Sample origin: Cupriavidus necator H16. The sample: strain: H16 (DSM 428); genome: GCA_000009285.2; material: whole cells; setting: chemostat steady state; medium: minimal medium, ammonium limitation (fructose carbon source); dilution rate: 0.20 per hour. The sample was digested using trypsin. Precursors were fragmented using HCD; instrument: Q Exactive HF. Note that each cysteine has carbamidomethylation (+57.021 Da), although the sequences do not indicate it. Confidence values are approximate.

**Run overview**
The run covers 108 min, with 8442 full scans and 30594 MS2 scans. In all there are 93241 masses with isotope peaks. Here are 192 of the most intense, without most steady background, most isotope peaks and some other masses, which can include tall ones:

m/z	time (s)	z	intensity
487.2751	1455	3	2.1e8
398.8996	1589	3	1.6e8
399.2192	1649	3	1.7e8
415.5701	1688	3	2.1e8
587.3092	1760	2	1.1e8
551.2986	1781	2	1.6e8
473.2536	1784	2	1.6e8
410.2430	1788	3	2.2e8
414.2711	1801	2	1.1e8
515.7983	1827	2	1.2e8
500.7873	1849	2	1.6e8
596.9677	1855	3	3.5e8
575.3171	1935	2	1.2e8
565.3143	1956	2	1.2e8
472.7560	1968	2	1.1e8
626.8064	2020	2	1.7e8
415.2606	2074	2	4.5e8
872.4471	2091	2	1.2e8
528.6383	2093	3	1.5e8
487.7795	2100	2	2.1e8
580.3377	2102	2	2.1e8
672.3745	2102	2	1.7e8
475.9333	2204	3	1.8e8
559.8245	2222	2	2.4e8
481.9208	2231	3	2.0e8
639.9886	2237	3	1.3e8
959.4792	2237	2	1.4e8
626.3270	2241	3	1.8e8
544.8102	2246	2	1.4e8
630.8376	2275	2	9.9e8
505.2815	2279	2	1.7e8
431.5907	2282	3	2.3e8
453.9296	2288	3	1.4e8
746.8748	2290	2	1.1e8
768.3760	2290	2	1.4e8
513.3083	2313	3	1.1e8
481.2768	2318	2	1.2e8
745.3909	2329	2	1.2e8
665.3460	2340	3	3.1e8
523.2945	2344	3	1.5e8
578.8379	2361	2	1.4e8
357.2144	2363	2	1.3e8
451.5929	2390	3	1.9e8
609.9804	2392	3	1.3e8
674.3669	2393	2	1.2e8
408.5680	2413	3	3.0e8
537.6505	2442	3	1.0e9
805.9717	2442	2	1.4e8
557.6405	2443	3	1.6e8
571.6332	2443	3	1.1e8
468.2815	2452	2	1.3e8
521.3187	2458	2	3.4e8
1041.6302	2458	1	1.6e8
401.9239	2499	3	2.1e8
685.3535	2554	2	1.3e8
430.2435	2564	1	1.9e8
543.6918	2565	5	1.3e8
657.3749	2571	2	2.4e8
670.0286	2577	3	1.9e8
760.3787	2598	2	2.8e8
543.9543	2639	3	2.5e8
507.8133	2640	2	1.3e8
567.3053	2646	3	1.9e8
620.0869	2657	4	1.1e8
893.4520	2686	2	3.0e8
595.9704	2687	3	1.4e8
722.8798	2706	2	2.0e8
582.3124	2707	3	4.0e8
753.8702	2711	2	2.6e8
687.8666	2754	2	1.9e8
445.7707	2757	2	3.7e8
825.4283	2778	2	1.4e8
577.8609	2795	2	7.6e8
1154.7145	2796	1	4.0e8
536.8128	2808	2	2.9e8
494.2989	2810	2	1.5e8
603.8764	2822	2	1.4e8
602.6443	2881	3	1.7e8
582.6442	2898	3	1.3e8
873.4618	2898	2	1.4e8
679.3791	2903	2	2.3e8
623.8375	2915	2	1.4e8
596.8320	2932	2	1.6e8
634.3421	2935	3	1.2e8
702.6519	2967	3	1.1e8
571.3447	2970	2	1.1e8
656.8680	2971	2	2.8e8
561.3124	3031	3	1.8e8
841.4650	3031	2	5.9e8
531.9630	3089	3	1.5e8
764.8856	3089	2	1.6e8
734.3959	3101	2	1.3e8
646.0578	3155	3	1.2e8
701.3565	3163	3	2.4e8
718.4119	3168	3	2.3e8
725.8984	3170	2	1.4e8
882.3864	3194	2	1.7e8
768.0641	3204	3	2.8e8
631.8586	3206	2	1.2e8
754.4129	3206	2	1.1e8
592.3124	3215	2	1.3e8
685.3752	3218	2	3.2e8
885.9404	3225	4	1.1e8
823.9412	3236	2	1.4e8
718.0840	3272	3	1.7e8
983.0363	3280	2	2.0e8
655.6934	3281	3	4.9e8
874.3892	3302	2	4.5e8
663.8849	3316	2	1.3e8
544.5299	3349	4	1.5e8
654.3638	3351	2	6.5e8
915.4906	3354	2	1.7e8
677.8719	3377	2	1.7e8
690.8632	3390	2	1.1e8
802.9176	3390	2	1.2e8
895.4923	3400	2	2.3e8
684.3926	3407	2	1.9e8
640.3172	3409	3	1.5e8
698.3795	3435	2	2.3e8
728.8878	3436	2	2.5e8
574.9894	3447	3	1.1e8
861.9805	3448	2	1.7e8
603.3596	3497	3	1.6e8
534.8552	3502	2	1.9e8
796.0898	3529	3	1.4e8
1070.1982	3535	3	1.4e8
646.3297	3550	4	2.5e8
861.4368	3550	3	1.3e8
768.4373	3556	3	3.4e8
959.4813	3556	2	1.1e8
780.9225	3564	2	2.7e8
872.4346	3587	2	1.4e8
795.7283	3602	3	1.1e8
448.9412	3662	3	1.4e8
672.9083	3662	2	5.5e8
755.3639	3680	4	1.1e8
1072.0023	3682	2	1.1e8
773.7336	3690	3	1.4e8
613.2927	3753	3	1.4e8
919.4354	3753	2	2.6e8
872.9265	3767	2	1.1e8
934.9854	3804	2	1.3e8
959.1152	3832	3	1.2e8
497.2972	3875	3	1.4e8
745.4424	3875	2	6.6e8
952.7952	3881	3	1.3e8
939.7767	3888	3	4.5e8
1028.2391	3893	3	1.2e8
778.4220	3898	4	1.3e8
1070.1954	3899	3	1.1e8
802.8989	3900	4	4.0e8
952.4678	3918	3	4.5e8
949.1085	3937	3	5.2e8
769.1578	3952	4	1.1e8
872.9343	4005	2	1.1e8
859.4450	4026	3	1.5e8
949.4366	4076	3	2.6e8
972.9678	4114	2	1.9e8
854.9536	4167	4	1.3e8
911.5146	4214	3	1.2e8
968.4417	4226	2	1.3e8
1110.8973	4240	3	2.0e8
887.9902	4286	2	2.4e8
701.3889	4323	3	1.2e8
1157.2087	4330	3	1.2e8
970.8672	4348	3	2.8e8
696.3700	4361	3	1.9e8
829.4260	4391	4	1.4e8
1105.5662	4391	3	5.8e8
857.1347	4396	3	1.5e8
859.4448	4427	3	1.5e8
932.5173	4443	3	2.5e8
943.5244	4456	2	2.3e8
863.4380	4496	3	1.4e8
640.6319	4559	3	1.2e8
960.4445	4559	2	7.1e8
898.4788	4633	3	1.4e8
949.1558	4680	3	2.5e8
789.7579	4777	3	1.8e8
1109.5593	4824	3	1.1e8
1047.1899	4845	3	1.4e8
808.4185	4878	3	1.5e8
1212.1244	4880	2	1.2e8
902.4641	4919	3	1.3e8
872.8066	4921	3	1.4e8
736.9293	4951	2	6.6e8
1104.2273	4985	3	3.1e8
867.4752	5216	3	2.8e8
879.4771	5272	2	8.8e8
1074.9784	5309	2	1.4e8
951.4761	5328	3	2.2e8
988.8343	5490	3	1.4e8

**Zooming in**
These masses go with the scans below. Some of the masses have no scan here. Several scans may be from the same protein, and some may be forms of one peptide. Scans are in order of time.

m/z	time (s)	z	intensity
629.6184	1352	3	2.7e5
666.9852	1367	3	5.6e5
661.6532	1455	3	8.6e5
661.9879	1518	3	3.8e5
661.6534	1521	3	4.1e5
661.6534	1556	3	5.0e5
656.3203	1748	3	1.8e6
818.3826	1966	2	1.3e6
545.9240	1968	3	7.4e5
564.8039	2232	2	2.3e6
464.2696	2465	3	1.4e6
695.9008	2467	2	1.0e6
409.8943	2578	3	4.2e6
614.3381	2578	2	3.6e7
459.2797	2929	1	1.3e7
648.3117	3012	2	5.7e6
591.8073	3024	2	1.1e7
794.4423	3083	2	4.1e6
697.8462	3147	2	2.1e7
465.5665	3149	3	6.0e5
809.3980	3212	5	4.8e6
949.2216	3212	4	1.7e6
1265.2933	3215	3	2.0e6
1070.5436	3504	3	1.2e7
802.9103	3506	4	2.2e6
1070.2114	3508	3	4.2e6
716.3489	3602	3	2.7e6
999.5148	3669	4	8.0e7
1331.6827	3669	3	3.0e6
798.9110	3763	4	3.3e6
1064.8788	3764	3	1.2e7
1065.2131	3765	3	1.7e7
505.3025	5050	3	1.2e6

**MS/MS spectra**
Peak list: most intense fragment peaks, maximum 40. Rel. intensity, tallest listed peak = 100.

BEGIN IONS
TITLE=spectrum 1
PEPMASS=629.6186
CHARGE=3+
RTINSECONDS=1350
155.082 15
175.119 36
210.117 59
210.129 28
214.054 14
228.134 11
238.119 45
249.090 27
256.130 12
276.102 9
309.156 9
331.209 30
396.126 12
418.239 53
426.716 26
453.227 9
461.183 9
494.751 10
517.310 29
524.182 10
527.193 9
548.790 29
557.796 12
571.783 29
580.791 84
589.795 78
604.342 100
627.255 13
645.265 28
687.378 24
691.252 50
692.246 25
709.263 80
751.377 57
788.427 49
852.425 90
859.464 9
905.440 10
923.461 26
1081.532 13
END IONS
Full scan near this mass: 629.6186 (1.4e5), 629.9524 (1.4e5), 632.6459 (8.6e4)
Candidate: M[Dioxidation]TMQGGAPGTATM[Oxidation]SVSGVR
Posterior probability: 0.70
Next best: MTM[Dioxidation]QGGAPGTATM[Oxidation]SVSGVR (0.20)
Protein: Membrane protein (H16_A0993, Q0KCY5)
Identified fragments for the leading candidate:
604.342  y6
852.425  y8
580.791  y12-H2O^2+
709.263  b7
589.795  y12^2+
751.377  y7
418.239  y4
691.252  b7-H2O
788.427  y8-CH4SO
238.119  int PGT-H2O
175.119  y1
331.209  y3
517.310  y5
249.090  int TM[Oxidation]
426.716  y8^2+
923.461  y9
687.378  y7-CH4SO
155.082  int PG
1081.532  y11
557.796  y12-CH4SO^2+
256.130  int PGT
396.126  b3
524.182  b4
453.227  y9-H2O^2+
859.464  y9-CH4SO

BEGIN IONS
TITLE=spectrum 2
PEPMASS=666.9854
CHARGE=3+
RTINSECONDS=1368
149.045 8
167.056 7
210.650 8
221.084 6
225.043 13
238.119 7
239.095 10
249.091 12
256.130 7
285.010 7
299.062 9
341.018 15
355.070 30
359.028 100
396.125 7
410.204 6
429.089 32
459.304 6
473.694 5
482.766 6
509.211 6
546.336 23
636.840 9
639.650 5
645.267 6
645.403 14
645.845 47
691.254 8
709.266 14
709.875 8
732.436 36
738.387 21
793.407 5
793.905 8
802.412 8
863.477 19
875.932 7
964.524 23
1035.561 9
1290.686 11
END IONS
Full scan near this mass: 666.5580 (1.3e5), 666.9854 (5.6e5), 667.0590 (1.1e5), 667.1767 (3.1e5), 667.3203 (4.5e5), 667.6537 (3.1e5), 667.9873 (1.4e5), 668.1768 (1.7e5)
Candidate: M[Oxidation]TM[Oxidation]QGGAPGTATMSVSGVRK
Posterior probability: 0.99
Protein: Membrane protein (H16_A0993, Q0KCY5)
Identified fragments:
645.845  y13^2+
732.436  y7
964.524  y9
546.336  y5
738.387  y16^2+
863.477  y8
645.403  y6
709.266  b7
249.091  b2
1290.686  y13
636.840  y13-H2O^2+
1035.561  y10
802.412  y17^2+
793.905  y17-NH3^2+
691.254  b7-H2O
709.875  y15^2+
875.932  y18^2+
238.119  int PGT-H2O
256.130  int PGT
396.125  b3
459.304  y4
645.267  b7-CH4SO
482.766  y9^2+
793.407  y17-H2O^2+

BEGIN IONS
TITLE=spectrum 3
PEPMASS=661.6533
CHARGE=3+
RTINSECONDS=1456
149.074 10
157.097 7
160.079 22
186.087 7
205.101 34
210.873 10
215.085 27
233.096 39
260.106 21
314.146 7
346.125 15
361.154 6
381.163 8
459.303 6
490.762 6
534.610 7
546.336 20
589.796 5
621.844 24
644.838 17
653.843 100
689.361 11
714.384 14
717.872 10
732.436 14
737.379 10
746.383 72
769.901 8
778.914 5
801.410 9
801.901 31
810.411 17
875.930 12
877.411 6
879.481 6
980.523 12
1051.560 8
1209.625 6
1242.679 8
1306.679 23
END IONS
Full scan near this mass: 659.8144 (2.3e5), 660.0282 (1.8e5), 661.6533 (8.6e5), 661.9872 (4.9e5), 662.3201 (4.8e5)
Against scan 2, the neutral mass is about 16.00 Da lighter. The peaks in common include that scan's y4, y5, y7 and y18^2+. Moved by the same mass: scan 2's b2 to 233.096.
Candidate: MTMQGGAPGTATM[Oxidation]SVSGVRK
Posterior probability: 0.99
Protein: Membrane protein (H16_A0993, Q0KCY5)
Identified fragments:
653.843  y13^2+
746.383  y16^2+
233.096  b2
205.101  a2
801.901  y17-NH3^2+
215.085  b2-H2O
621.844  y13-CH4SO^2+
1306.679  y13
260.106  int MQ
546.336  y5
810.411  y17^2+
644.838  y13-H2O^2+
346.125  b3-H2O
732.436  y7
714.384  y16-CH4SO^2+
875.930  y18^2+
980.523  y9
689.361  y14^2+
737.379  y16-H2O^2+
717.872  y15^2+
801.410  y17-H2O^2+
1242.679  y13-CH4SO
1051.560  y10
157.097  int GV
314.146  int QGGA
186.087  int QG
361.154  int TMQ
490.762  y9^2+
1209.625  y12
459.303  y4

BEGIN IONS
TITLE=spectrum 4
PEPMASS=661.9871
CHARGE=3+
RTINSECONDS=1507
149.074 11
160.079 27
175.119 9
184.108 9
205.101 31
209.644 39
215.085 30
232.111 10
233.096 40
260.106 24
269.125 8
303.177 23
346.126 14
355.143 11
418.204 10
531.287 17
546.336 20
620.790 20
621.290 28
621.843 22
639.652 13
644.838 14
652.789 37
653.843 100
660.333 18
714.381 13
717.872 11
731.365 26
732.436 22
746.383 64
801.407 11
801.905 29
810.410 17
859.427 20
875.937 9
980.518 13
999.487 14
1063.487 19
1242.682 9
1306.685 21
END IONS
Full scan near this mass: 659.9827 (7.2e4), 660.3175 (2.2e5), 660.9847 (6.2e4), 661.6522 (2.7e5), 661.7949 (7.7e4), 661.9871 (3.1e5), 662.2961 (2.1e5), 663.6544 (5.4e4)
Candidate: MTMQGGAPGTATM[Oxidation]SVSGVRK as its M+1 isotope
Posterior probability: 0.90
Protein: Membrane protein (H16_A0993, Q0KCY5)
Identified fragments:
653.843  y13^2+
746.383  y16^2+
233.096  b2
205.101  a2
215.085  b2-H2O
801.905  y17-NH3^2+
260.106  int MQ
621.843  y13-CH4SO^2+
732.436  y7
1306.685  y13
546.336  y5
810.410  y17^2+
346.126  b3-H2O
644.838  y13-H2O^2+
980.518  y9
714.381  y16-CH4SO^2+
717.872  y15^2+
801.407  y17-H2O^2+
232.111  int MQ-CO
875.937  y18^2+
1242.682  y13-CH4SO

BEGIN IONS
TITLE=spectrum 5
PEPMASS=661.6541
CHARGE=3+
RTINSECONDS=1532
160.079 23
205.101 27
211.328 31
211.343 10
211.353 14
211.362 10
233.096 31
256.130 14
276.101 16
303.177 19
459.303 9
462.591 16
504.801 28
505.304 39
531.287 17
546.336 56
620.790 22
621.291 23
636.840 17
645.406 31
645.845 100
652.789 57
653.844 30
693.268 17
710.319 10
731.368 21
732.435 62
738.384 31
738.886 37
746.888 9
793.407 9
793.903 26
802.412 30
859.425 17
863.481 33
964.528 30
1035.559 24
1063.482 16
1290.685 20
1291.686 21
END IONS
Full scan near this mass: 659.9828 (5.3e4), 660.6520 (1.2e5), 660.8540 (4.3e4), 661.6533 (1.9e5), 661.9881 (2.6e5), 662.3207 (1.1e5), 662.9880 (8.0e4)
The same precursor as scan 3. A modification may sit on another residue here, which would move the fragments between the two sites. Shared peaks include scan 3's b2, y4, y5 and y7.
Candidate: MTM[Oxidation]QGGAPGTATMSVSGVRK
Posterior probability: 0.95
Protein: Membrane protein (H16_A0993, Q0KCY5)
Identified fragments:
645.845  y13^2+
732.435  y7
546.336  y5
738.886  y16^2+ M+1
863.481  y8
738.384  y16^2+
645.406  y6
233.096  b2
802.412  y17^2+
964.528  y9
205.101  a2
793.903  y17-NH3^2+
1035.559  y10
1291.686  y13 M+1
1290.685  y13
693.268  b7
636.840  y13-H2O^2+
276.101  int M[Oxidation]Q
256.130  int PGT
459.303  y4
793.407  y17-H2O^2+

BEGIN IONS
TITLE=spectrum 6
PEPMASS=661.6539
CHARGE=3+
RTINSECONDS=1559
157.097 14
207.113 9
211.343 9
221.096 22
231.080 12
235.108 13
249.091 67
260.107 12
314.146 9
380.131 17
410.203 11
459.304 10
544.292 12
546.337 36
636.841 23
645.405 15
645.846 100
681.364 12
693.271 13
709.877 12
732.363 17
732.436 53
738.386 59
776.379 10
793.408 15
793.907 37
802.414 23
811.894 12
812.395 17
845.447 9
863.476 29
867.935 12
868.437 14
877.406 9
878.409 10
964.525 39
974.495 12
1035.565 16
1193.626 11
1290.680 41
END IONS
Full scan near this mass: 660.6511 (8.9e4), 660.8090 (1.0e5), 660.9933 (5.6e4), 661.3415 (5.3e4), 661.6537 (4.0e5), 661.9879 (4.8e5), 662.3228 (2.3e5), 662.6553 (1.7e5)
The same precursor as scan 5 and at about the same time. A modification may sit on another residue here, which would move the fragments between the two sites. Recurring here: scan 5's y7, y8, y9, y10, y13, y13^2+, y16^2+ and y17^2+.
Candidate: M[Oxidation]TMQGGAPGTATMSVSGVRK
Posterior probability: 0.99
Protein: Membrane protein (H16_A0993, Q0KCY5)
Identified fragments:
645.846  y13^2+
249.091  b2
738.386  y16^2+
732.436  y7
1290.680  y13
964.525  y9
793.907  y17-NH3^2+
546.337  y5
863.476  y8
636.841  y13-H2O^2+
802.414  y17^2+
221.096  a2
380.131  b3
1035.565  y10
793.408  y17-H2O^2+
645.405  y6
157.097  int GV
868.437  y18^2+ M+1
693.271  b7
260.107  int MQ
709.877  y15^2+
231.080  b2-H2O
867.935  y18^2+
681.364  y14^2+
1193.626  y12
459.304  y4
314.146  int QGGA

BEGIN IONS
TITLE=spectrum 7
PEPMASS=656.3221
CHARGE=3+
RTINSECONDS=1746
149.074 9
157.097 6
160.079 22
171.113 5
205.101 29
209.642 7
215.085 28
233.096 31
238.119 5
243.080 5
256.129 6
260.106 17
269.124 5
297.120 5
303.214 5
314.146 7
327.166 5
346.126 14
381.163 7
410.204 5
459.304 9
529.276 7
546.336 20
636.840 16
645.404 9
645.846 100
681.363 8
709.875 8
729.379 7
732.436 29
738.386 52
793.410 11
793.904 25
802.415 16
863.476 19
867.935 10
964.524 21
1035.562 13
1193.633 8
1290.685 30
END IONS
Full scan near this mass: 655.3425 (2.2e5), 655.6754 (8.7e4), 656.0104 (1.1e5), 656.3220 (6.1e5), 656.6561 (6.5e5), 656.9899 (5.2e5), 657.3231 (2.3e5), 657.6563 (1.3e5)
Relative to scan 3, the neutral mass is about 15.99 Da lighter. Recurring here: scan 3's b2, y4, y5 and y7. Moved by the same mass, divided by the ion's charge: that scan's y9 to 964.524, y10 to 1035.562, y12 to 1193.633, y13 to 1290.685, y13^2+ to 645.846.
Candidate: MTMQGGAPGTATMSVSGVRK
Posterior probability: 0.99
Protein: Membrane protein (H16_A0993, Q0KCY5)
Identified fragments:
645.846  y13^2+
738.386  y16^2+
233.096  b2
1290.685  y13
205.101  a2
732.436  y7
215.085  b2-H2O
793.904  y17-NH3^2+
964.524  y9
546.336  y5
863.476  y8
260.106  int MQ
802.415  y17^2+
636.840  y13-H2O^2+
346.126  b3-H2O
1035.562  y10
793.410  y17-H2O^2+
867.935  y18^2+
645.404  y6
459.304  y4
709.875  y15^2+
681.363  y14^2+
1193.633  y12
314.146  int QGGA
729.379  y16-H2O^2+
256.129  int PGT
157.097  int GV
327.166  int APGT
303.214  y2
238.119  int PGT-H2O

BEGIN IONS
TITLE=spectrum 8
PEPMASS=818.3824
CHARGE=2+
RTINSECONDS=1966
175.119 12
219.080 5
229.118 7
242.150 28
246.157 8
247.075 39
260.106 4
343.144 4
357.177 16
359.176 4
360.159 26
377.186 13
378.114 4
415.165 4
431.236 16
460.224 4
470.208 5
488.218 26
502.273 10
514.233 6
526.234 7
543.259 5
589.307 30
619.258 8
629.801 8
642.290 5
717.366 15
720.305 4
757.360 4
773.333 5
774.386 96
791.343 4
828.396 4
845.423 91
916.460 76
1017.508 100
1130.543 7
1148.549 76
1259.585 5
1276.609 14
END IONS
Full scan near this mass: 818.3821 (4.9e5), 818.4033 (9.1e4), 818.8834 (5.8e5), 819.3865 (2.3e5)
Candidate: MDLQMTAAGQSAGQAR
Posterior probability: 0.99
Protein: Membrane protein (H16_A0993, Q0KCY5)
Identified fragments:
1017.508  y11
774.386  y8
845.423  y9
916.460  y10
1148.549  y12
247.075  b2
589.307  y6
242.150  int LQ
360.159  b3
488.218  b4
431.236  y4
357.177  int DLQ
717.366  y7
1276.609  y13
175.119  y1
502.273  y5
246.157  y2
619.258  b5
629.801  y13-H2O^2+
1130.543  y12-H2O
229.118  int DL
1259.585  y13-NH3
773.333  b7-H2O
219.080  a2
470.208  b4-H2O
260.106  int QM
757.360  y8-NH3
720.305  b6
828.396  y9-NH3
791.343  b7
460.224  a4

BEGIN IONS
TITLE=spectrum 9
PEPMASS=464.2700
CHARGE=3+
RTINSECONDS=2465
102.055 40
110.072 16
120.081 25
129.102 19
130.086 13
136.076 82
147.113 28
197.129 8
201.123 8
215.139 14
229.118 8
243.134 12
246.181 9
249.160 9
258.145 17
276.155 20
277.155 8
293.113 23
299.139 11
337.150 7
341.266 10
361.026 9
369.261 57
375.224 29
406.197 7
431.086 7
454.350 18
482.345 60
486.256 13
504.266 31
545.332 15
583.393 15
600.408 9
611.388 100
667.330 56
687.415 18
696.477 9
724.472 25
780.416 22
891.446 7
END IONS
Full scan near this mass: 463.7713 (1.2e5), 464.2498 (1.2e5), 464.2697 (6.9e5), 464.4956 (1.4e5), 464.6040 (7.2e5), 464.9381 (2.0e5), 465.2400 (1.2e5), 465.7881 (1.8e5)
Candidate: RVLLELYEVEK
Posterior probability: 0.99
Protein: Lipopolysaccharide assembly protein B (lapB, Q0KDH3)
Identified fragments:
611.388  b5
136.076  Imm-Y
482.345  b4
369.261  b3
667.330  y5
102.055  Imm-E
504.266  y4
375.224  y3
147.113  y1
724.472  b6
120.081  b2-NH3^2+
293.113  int YE
780.416  y6
276.155  y2
129.102  y1-H2O
454.350  a4
258.145  y2-H2O
583.393  a5
215.139  int LE-CO
130.086  y1-NH3
486.256  y4-H2O
243.134  int LE
341.266  a3
249.160  int LY-CO
696.477  a6
229.118  int EV
277.155  int LY
201.123  int EV-CO
406.197  int ELY
891.446  y7-H2O

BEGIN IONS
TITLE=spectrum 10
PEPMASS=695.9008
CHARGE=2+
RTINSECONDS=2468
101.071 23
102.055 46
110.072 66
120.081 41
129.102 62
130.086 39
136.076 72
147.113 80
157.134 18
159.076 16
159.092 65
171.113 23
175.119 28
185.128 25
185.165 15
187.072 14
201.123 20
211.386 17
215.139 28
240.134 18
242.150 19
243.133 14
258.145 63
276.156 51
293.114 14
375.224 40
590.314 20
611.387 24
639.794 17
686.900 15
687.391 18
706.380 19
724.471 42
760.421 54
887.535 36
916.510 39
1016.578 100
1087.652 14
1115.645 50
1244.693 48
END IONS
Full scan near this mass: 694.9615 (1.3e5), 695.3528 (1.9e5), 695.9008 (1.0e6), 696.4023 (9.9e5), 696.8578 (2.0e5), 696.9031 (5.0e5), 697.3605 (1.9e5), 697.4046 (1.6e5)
Same neutral mass as scan 9, in a different charge state and at about the same time. Recurring here: that scan's b5, b6, y1, y2 and y3.
Candidate: RVLLELYEVEK
Posterior probability: 0.99
Protein: Lipopolysaccharide assembly protein B (lapB, Q0KDH3)
Identified fragments:
1016.578  b8
147.113  y1
136.076  Imm-Y
258.145  y2-H2O
129.102  y1-H2O
276.156  y2
1115.645  b9
1244.693  b10
102.055  Imm-E
724.471  b6
375.224  y3
130.086  y1-NH3
887.535  b7
215.139  int LE-CO
611.387  b5
687.391  parent-NH3^2+
686.900  parent-H2O^2+
243.133  int LE
1087.652  a9
293.114  int YE

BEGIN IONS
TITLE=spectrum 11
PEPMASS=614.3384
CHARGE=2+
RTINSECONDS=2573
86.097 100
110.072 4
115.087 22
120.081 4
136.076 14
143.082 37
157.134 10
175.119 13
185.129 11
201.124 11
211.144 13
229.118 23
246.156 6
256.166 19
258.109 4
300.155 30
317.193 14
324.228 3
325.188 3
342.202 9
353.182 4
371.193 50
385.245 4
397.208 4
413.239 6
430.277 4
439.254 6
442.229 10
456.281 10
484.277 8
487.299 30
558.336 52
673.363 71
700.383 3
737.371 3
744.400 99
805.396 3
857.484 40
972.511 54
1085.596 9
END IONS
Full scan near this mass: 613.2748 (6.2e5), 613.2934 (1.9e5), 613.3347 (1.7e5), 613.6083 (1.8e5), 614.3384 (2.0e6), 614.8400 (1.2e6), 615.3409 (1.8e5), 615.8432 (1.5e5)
Candidate: AALDLADAGIAAR
Posterior probability: 0.99
Protein: Transketolase, chromosomal (cbbTC, P21725) (or a close relative)
Identified fragments:
86.097  Imm-L/I
744.400  y8
673.363  y7
972.511  y10
558.336  y6
371.193  b4
857.484  y9
143.082  b2
300.155  int ALD
487.299  y5
229.118  int LD
115.087  a2
256.166  b3
317.193  y3
175.119  y1
185.129  int AL
201.124  int LD-CO
157.134  int AL-CO
456.281  a5
342.202  int LDL
1085.596  y11
484.277  b5
413.239  int ALDL
246.156  y2
430.277  y4
353.182  b4-H2O
258.109  int ADA

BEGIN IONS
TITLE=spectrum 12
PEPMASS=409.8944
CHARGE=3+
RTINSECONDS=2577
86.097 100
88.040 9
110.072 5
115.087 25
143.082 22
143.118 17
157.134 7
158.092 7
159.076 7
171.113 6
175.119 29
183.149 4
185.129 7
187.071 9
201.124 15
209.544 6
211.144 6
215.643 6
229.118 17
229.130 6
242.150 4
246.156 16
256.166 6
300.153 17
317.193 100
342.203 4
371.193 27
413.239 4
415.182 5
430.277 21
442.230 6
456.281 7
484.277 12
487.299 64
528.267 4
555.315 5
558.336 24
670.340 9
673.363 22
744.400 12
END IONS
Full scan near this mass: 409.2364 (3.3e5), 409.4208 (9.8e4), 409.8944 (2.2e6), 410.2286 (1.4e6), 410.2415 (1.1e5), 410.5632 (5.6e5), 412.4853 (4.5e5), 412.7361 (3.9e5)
Same neutral mass as scan 11, at another charge and at about the same time. Shared peaks include that scan's y1, y2, y3, y4, y5, y6, y7 and y8.
Candidate: AALDLADAGIAAR
Posterior probability: 0.99
Protein: Transketolase, chromosomal (cbbTC, P21725) (or a close relative)
Identified fragments:
317.193  y3
86.097  Imm-L/I
487.299  y5
175.119  y1
371.193  b4
115.087  a2
558.336  y6
673.363  y7
143.082  b2
430.277  y4
143.118  int GI-CO
300.153  int ALD
229.118  int LD
246.156  y2
201.124  int LD-CO
744.400  y8
484.277  b5
88.040  Imm-D
670.340  b7
187.071  int AD
159.076  int AD-CO
157.134  int AL-CO
158.092  y1-NH3
185.129  int AL
456.281  a5
229.130  y2-NH3
256.166  b3
171.113  int GI
215.643  y4^2+
415.182  int DLAD
555.315  b6
342.203  int LDL
413.239  int ALDL
242.150  int AGI

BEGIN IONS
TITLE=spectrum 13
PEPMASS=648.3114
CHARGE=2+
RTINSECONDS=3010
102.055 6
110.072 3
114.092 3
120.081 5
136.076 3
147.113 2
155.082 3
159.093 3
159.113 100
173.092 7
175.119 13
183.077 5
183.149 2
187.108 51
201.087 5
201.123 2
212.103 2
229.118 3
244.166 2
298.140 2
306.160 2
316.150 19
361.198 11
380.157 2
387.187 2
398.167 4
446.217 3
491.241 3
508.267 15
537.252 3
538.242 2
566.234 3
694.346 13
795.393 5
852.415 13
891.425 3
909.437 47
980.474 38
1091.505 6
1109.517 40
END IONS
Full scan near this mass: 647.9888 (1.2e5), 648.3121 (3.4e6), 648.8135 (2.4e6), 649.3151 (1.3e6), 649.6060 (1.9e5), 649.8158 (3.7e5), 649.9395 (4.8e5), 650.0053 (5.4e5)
Candidate: SVEAGGTWFWR
Posterior probability: 0.99
Protein: Transketolase, chromosomal (cbbTC, P21725)
Identified fragments:
159.113  a2
187.108  b2
909.437  y7
1109.517  y9
980.474  y8
316.150  b3
508.267  y3
694.346  y4
175.119  y1
852.415  y6
361.198  y2
173.092  int EA-CO
1091.505  y9-H2O
102.055  Imm-E
795.393  y5
120.081  Imm-F
183.077  int EA-H2O
201.087  int EA
159.093  Imm-W
446.217  y7-H2O^2+
229.118  int VE
891.425  y7-H2O
491.241  y3-NH3
298.140  b3-H2O
201.123  int VE-CO
387.187  b4

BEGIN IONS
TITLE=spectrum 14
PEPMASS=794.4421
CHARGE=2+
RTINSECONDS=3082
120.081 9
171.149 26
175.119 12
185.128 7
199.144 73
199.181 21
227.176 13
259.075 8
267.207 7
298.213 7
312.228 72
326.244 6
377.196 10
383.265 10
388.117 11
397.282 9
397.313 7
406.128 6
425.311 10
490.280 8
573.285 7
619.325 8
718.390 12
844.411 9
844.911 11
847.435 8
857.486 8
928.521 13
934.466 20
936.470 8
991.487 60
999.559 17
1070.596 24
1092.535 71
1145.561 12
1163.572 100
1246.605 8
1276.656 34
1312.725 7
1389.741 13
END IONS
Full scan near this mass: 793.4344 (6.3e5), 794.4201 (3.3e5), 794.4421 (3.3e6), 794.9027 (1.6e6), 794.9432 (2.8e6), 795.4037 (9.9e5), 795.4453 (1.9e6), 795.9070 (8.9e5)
Candidate: VVLIATGSEVEIAMR
Posterior probability: 0.99
Protein: Transketolase, chromosomal (cbbTC, P21725)
Identified fragments:
1163.572  y11
199.144  b2
312.228  b3
1092.535  y10
991.487  y9
1276.656  y12
171.149  a2
199.181  int LI-CO
934.466  y8
1389.741  y13
227.176  int LI
718.390  y6
1145.561  y11-H2O
175.119  y1
425.311  b4
377.196  y3
397.282  int VLIA
847.435  y7
619.325  y5
490.280  y4
185.128  int IA
573.285  y11-H2O^2+
298.213  int LIA
326.244  int VLI

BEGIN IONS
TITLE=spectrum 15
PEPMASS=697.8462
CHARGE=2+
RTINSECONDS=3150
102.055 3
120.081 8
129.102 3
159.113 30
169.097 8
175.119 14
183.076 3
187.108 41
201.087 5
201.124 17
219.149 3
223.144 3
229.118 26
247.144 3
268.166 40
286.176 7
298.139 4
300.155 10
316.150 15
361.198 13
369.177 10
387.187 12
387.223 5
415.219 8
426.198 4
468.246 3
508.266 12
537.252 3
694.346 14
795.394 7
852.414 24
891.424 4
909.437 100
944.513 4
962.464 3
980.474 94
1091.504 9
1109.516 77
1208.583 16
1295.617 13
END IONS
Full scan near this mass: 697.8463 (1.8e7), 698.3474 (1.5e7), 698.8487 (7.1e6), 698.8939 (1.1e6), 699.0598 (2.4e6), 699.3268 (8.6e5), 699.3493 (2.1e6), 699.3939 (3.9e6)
Compared with scan 13, the neutral mass is about 99.07 Da heavier. Shared peaks include scan 13's y2, y3, y4, y5, y6, y7, y8 and y9. Shifted by that mass: scan 13's b2 to 286.176 (b3 here), b3 to 415.219 (b4 here).
Candidate: VSVEAGGTWFWR
Posterior probability: 0.99
Protein: Transketolase, chromosomal (cbbTC, P21725)
Identified fragments:
909.437  y7
980.474  y8
1109.516  y9
187.108  b2
268.166  b3-H2O
159.113  a2
229.118  int VE
852.414  y6
201.124  int VE-CO
1208.583  y10
316.150  int SVE
175.119  y1
694.346  y4
361.198  y2
1295.617  y11
508.266  y3
387.187  int SVEA
300.155  int VEA
1091.504  y9-H2O
415.219  b4
120.081  Imm-F
169.097  b2-H2O
795.394  y5
286.176  b3
387.223  a4
201.087  int EA
298.139  int SVE-H2O
891.424  y7-H2O
102.055  Imm-E
468.246  b5-H2O
962.464  y8-H2O
183.076  int EA-H2O

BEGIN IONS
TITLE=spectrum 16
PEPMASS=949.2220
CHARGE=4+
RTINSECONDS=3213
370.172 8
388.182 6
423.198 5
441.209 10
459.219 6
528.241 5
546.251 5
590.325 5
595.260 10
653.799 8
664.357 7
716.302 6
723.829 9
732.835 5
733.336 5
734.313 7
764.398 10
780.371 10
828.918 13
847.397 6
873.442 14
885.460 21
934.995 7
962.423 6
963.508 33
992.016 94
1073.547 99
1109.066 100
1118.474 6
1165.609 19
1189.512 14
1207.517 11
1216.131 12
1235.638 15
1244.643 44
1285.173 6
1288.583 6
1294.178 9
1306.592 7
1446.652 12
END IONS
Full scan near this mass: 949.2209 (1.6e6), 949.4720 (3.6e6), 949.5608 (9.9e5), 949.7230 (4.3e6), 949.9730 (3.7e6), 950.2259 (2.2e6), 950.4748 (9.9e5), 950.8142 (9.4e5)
Candidate: SAAGTASGMLDSSAVGTLAYGGVIEAEGQRLPGESQTVR
Posterior probability: 0.99
Protein: Membrane protein (H16_A0993, Q0KCY5)
Identified fragments:
1109.066  y21^2+
1073.547  y20^2+
992.016  y19^2+
1244.643  y24^2+
963.508  y18^2+
885.460  y16^2+
1165.609  y22^2+
1235.638  y24-H2O^2+
1189.512  b14-H2O
873.442  y8
828.918  y15^2+
1446.652  b17-H2O
1216.131  y23^2+
1207.517  b14
764.398  y14^2+
441.209  b6-H2O
1294.178  y25^2+
370.172  b5-H2O
664.357  y12^2+
934.995  y17^2+
1306.592  b15
734.313  b9
388.182  b5
716.302  b9-H2O
459.219  b6
1285.173  y25-H2O^2+
962.423  b11
847.397  b10
1288.583  b15-H2O
1118.474  b13-H2O
528.241  b7-H2O
546.251  b7
590.325  y5

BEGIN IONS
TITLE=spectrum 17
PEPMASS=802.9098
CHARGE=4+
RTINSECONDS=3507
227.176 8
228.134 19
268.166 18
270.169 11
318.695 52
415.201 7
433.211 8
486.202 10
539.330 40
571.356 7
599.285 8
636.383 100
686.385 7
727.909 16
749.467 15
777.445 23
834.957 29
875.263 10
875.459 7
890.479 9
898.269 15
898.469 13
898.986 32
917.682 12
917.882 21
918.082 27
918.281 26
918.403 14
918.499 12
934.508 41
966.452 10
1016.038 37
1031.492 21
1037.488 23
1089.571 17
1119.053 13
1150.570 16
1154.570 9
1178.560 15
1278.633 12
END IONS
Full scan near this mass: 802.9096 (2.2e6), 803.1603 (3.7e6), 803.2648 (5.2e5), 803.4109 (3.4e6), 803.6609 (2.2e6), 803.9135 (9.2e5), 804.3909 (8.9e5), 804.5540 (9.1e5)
Candidate: VVSM[Oxidation]PCVELFYAQDVAYRDTVLPPGLPR
Posterior probability: 0.90
Protein: Transketolase, chromosomal (cbbTC, P21725)
Identified fragments:
636.383  y6
318.695  y6^2+
934.508  y17^2+
539.330  y5
1016.038  y18^2+
898.986  y16^2+
834.957  y15^2+
777.445  y14^2+
1031.492  b9
268.166  b3-H2O
1089.571  y19^2+
1150.570  a10
727.909  y13^2+
749.467  y7
1178.560  b10
918.403  b8
270.169  y5^2+
486.202  int PCVE
890.479  y16-NH3^2+
599.285  int PCVEL
433.211  b4
415.201  b4-H2O

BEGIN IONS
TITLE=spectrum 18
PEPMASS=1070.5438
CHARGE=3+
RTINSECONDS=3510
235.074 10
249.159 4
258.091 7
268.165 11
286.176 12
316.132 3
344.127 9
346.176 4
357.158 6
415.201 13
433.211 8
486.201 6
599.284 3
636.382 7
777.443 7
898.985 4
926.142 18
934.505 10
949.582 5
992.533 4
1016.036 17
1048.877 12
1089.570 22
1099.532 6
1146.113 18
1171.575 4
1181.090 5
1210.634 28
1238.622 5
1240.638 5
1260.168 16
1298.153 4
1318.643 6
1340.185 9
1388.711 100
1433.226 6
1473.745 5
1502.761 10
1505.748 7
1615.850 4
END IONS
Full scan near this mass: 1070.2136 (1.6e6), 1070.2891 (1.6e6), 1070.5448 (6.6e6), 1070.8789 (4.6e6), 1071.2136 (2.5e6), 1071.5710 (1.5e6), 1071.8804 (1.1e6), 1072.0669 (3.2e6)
Candidate: VVSM[Oxidation]PCVELFYAQDVAYRDTVLPPGLPR as its M+1 isotope
Posterior probability: 0.99
Protein: Transketolase, chromosomal (cbbTC, P21725)
Identified fragments:
1388.711  y24^2+
1210.634  y21^2+
1089.570  y19^2+
1146.113  y20^2+
1016.036  y18^2+
1260.168  y22^2+
415.201  b4-H2O
1048.877  parent-CH4SO^3+
286.176  b3
268.165  b3-H2O
934.505  y17^2+
235.074  int SM[Oxidation]
1340.185  y23^2+
433.211  b4
258.091  int PC
1505.748  y26^2+
777.443  y14^2+
636.382  y6
357.158  int PCV
486.201  int PCVE
949.582  y9
1473.745  y26-CH4SO^2+
898.985  y16^2+
599.284  int PCVEL

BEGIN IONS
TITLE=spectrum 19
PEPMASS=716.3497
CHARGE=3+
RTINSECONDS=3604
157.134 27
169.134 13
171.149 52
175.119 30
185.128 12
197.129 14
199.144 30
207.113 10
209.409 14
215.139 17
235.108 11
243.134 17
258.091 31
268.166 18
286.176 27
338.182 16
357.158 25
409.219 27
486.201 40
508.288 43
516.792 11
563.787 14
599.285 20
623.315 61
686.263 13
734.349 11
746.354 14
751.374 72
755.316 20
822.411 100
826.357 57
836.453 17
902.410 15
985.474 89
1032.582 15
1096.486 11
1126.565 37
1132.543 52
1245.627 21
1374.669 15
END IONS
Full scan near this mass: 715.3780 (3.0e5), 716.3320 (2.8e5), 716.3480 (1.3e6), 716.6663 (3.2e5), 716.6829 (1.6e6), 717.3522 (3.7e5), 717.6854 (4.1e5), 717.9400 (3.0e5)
Candidate: VVSMPCVELFYAQDVAYR
Posterior probability: 0.99
Protein: Transketolase, chromosomal (cbbTC, P21725)
Identified fragments:
822.411  y7
985.474  y8
751.374  y6
623.315  y5
1132.543  y9
171.149  a2
508.288  y4
486.201  int PCVE
258.091  int PC
199.144  b2
175.119  y1
286.176  b3
409.219  y3
357.158  int PCV
1245.627  y10
599.285  int PCVEL
268.166  b3-H2O
243.134  int EL
215.139  int EL-CO
338.182  y2
902.410  b8
1374.669  y11
746.354  int PCVELF
235.108  int YA
734.349  y6-NH3
207.113  int YA-CO

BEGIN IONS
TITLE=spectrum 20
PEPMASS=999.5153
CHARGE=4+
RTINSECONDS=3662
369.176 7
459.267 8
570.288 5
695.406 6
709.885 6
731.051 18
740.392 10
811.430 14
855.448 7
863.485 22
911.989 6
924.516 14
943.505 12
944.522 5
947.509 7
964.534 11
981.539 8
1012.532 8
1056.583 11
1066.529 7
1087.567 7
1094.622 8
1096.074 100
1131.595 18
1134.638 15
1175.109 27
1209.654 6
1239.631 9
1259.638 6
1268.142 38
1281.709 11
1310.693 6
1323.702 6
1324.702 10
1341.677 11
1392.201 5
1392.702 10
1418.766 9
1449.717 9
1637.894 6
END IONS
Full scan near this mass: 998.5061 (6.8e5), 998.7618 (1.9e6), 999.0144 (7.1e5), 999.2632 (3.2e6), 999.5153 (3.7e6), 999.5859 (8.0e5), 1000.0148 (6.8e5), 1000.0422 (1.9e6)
Candidate: GVVGEQGLALGIDTFGESAPAEALYQHFGLTPAHVAAAAR as its M+3 isotope
Posterior probability: 0.99
Protein: Transketolase, chromosomal (cbbTC, P21725)
Identified fragments:
1096.074  y21^2+
1268.142  y25^2+
1175.109  y23^2+
863.485  y9
1131.595  y22^2+
731.051  y21^3+
1134.638  y12
924.516  b10
811.430  b9
1341.677  y26^2+
964.534  y10
1281.709  y13
1392.702  y27^2+ M+1
740.392  b8
1418.766  y14
1449.717  y28^2+
1239.631  y24^2+
981.539  b11
459.267  y5
1094.622  b12
369.176  int APAE
947.509  y18^2+
855.448  y16^2+
1087.567  y21-NH3^2+
1310.693  b14
1259.638  y25-NH3^2+
911.989  y17^2+
1209.654  b13
709.885  y14^2+
1392.201  y27^2+
570.288  b6

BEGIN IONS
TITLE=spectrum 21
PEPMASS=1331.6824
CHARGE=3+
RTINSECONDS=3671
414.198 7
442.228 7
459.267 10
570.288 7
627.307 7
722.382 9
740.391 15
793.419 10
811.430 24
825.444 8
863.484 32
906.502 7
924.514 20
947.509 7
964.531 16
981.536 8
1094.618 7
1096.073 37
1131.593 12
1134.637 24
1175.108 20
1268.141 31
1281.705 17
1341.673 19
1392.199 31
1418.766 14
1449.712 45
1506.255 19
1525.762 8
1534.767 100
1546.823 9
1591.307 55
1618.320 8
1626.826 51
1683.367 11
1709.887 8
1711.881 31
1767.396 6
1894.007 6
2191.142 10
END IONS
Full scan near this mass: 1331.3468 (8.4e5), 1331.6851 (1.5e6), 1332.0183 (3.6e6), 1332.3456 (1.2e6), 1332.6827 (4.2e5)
Candidate: GVVGEQGLALGIDTFGESAPAEALYQHFGLTPAHVAAAAR as its M+1 isotope
Posterior probability: 0.99
Protein: Transketolase, chromosomal (cbbTC, P21725)
Identified fragments:
1534.767  y30^2+
1591.307  y31^2+
1626.826  y32^2+
1449.712  y28^2+
1096.073  y21^2+
863.484  y9
1392.199  y27^2+
1268.141  y25^2+
1711.881  y34^2+
1134.637  y12
811.430  b9
924.514  b10
1175.108  y23^2+
1506.255  y29^2+
1341.673  y26^2+
1281.705  y13
964.531  y10
740.391  b8
1418.766  y14
1131.593  y22^2+
1683.367  y33^2+
459.267  y5
793.419  b9-H2O
2191.142  y21
1546.823  y15
722.382  b8-H2O
1618.320  y32-NH3^2+
1709.887  y16
981.536  b11
1525.762  y30-H2O^2+
442.228  b5
570.288  b6
906.502  b10-H2O
414.198  int VGEQ
947.509  y18^2+
627.307  b7
1094.618  b12
1894.007  y18
1767.396  b35^2+

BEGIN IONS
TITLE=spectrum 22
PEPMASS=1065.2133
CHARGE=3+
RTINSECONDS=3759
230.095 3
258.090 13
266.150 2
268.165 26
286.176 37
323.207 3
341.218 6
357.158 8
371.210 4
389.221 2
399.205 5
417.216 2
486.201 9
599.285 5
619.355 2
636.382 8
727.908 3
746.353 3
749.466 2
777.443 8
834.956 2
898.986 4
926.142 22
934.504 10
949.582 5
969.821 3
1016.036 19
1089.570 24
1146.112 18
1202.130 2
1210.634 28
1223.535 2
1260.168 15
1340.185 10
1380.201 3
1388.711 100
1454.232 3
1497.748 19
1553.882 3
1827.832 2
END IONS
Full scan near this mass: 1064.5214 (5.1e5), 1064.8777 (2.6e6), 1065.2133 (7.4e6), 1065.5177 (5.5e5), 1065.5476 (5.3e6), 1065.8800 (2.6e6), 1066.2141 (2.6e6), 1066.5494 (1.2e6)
Candidate: VVSMPCVELFYAQDVAYRDTVLPPGLPR as its M+1 isotope
Posterior probability: 0.99
Protein: Transketolase, chromosomal (cbbTC, P21725)
Identified fragments:
1388.711  y24^2+
286.176  b3
1210.634  y21^2+
268.165  b3-H2O
1089.570  y19^2+
1016.036  y18^2+
1497.748  y26^2+
1146.112  y20^2+
1260.168  y22^2+
258.090  int PC
934.504  y17^2+
1340.185  y23^2+
486.201  int PCVE
636.382  y6
777.443  y14^2+
357.158  int PCV
399.205  b4-H2O
599.285  int PCVEL
949.582  y9
898.986  y16^2+
230.095  int PC-CO
1454.232  y25^2+
746.353  int PCVELF
1553.882  y14
1380.201  y24-NH3^2+
969.821  y25^3+
727.908  y13^2+
389.221  a4
1202.130  y21-NH3^2+
834.956  y15^2+
749.466  y7
417.216  b4
619.355  y6-NH3

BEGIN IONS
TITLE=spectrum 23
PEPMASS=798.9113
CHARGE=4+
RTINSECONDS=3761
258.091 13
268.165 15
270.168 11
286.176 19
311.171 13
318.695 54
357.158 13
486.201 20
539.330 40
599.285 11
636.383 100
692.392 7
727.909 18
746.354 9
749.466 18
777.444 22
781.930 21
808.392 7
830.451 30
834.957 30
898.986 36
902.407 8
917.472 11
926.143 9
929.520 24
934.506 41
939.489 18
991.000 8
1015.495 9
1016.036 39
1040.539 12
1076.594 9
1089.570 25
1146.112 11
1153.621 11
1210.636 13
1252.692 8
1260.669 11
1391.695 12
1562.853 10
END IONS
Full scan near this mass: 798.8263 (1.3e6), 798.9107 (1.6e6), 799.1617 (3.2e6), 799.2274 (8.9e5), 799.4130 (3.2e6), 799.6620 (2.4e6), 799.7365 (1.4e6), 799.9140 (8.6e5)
Relative to scan 17, the neutral mass is about 15.99 Da lighter. Shared peaks include scan 17's y7, y13^2+, y14^2+, y15^2+, y16^2+, y17^2+, y18^2+ and y19^2+. Moved by the same mass: scan 17's b8 to 902.407, b9 to 1015.495.
Candidate: VVSMPCVELFYAQDVAYRDTVLPPGLPR
Posterior probability: 0.99
Protein: Transketolase, chromosomal (cbbTC, P21725)
Identified fragments:
636.383  y6
318.695  y6^2+
934.506  y17^2+
539.330  y5
1016.036  y18^2+
898.986  y16^2+
834.957  y15^2+
1089.570  y19^2+
777.444  y14^2+
486.201  int PCVE
286.176  b3
749.466  y7
727.909  y13^2+
268.165  b3-H2O
1210.636  y21^2+
258.091  int PC
357.158  int PCV
270.168  y5^2+
1146.112  y20^2+
599.285  int PCVEL
746.354  int PCVELF
1015.495  b9
926.143  y24^3+
902.407  b8
692.392  y12^2+

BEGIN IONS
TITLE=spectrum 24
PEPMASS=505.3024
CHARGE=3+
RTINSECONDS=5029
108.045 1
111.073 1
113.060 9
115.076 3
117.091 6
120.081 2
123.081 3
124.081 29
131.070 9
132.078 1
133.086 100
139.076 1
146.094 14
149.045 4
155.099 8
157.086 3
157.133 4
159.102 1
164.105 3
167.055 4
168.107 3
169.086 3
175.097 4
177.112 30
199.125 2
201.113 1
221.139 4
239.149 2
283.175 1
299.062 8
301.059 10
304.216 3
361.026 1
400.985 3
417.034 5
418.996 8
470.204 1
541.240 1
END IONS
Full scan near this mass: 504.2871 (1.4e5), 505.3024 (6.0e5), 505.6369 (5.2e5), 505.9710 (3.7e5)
Candidate: no reliable match

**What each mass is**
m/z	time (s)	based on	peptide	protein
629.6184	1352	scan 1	M[Dioxidation]TMQGGAPGTATM[Oxidation]SVSGVR (site uncertain)	Membrane protein (Q0KCY5)
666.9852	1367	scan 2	M[Oxidation]TM[Oxidation]QGGAPGTATMSVSGVRK	Membrane protein (Q0KCY5)
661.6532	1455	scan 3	MTMQGGAPGTATM[Oxidation]SVSGVRK	Membrane protein (Q0KCY5)
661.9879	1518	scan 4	MTMQGGAPGTATM[Oxidation]SVSGVRK as its M+1 isotope	Membrane protein (Q0KCY5)
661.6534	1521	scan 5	MTM[Oxidation]QGGAPGTATMSVSGVRK	Membrane protein (Q0KCY5)
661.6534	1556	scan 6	M[Oxidation]TMQGGAPGTATMSVSGVRK	Membrane protein (Q0KCY5)
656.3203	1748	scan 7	MTMQGGAPGTATMSVSGVRK	Membrane protein (Q0KCY5)
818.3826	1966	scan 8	MDLQMTAAGQSAGQAR	Membrane protein (Q0KCY5)
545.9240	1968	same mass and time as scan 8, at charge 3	MDLQMTAAGQSAGQAR	Membrane protein (Q0KCY5)
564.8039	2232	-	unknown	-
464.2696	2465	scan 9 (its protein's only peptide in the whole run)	RVLLELYEVEK	lapB (rests on one peptide)
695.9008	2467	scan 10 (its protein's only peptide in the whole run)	RVLLELYEVEK	lapB (rests on one peptide)
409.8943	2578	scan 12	AALDLADAGIAAR	cbbTC (or a close relative)
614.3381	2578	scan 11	AALDLADAGIAAR	cbbTC (or a close relative)
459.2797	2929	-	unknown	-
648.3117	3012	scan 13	SVEAGGTWFWR	cbbTC
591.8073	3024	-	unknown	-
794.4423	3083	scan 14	VVLIATGSEVEIAMR	cbbTC
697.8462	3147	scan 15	VSVEAGGTWFWR	cbbTC
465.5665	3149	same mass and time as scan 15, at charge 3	VSVEAGGTWFWR	cbbTC
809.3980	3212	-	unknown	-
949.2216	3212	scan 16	SAAGTASGMLDSSAVGTLAYGGVIEAEGQRLPGESQTVR	Membrane protein (Q0KCY5)
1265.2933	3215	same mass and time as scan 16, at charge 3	SAAGTASGMLDSSAVGTLAYGGVIEAEGQRLPGESQTVR	Membrane protein (Q0KCY5)
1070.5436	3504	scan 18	VVSM[Oxidation]PCVELFYAQDVAYRDTVLPPGLPR as its M+1 isotope	cbbTC
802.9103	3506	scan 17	VVSM[Oxidation]PCVELFYAQDVAYRDTVLPPGLPR	cbbTC
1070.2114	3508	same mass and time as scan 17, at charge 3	VVSM[Oxidation]PCVELFYAQDVAYRDTVLPPGLPR	cbbTC
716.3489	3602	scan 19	VVSMPCVELFYAQDVAYR	cbbTC
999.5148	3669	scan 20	GVVGEQGLALGIDTFGESAPAEALYQHFGLTPAHVAAAAR as its M+3 isotope	cbbTC
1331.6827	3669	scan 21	GVVGEQGLALGIDTFGESAPAEALYQHFGLTPAHVAAAAR as its M+1 isotope	cbbTC
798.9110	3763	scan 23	VVSMPCVELFYAQDVAYRDTVLPPGLPR	cbbTC
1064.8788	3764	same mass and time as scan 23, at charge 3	VVSMPCVELFYAQDVAYRDTVLPPGLPR	cbbTC
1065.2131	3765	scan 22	VVSMPCVELFYAQDVAYRDTVLPPGLPR as its M+1 isotope	cbbTC
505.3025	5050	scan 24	unknown	-

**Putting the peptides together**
- Scans 1, 2, 3, 4, 5, 6, 7, 8 and 16: 4 peptides of Membrane protein (H16_A0993, Q0KCY5). These scans cover residues 53-72 and 125-179 of its 268 residues.
- Scans 11, 12, 13, 14, 15, 17, 18, 19, 20, 21, 22 and 23: 7 peptides of Transketolase, chromosomal (cbbTC, P21725). These scans cover residues 557-664 of its 670 residues. 1 of the peptides could also come from a close relative.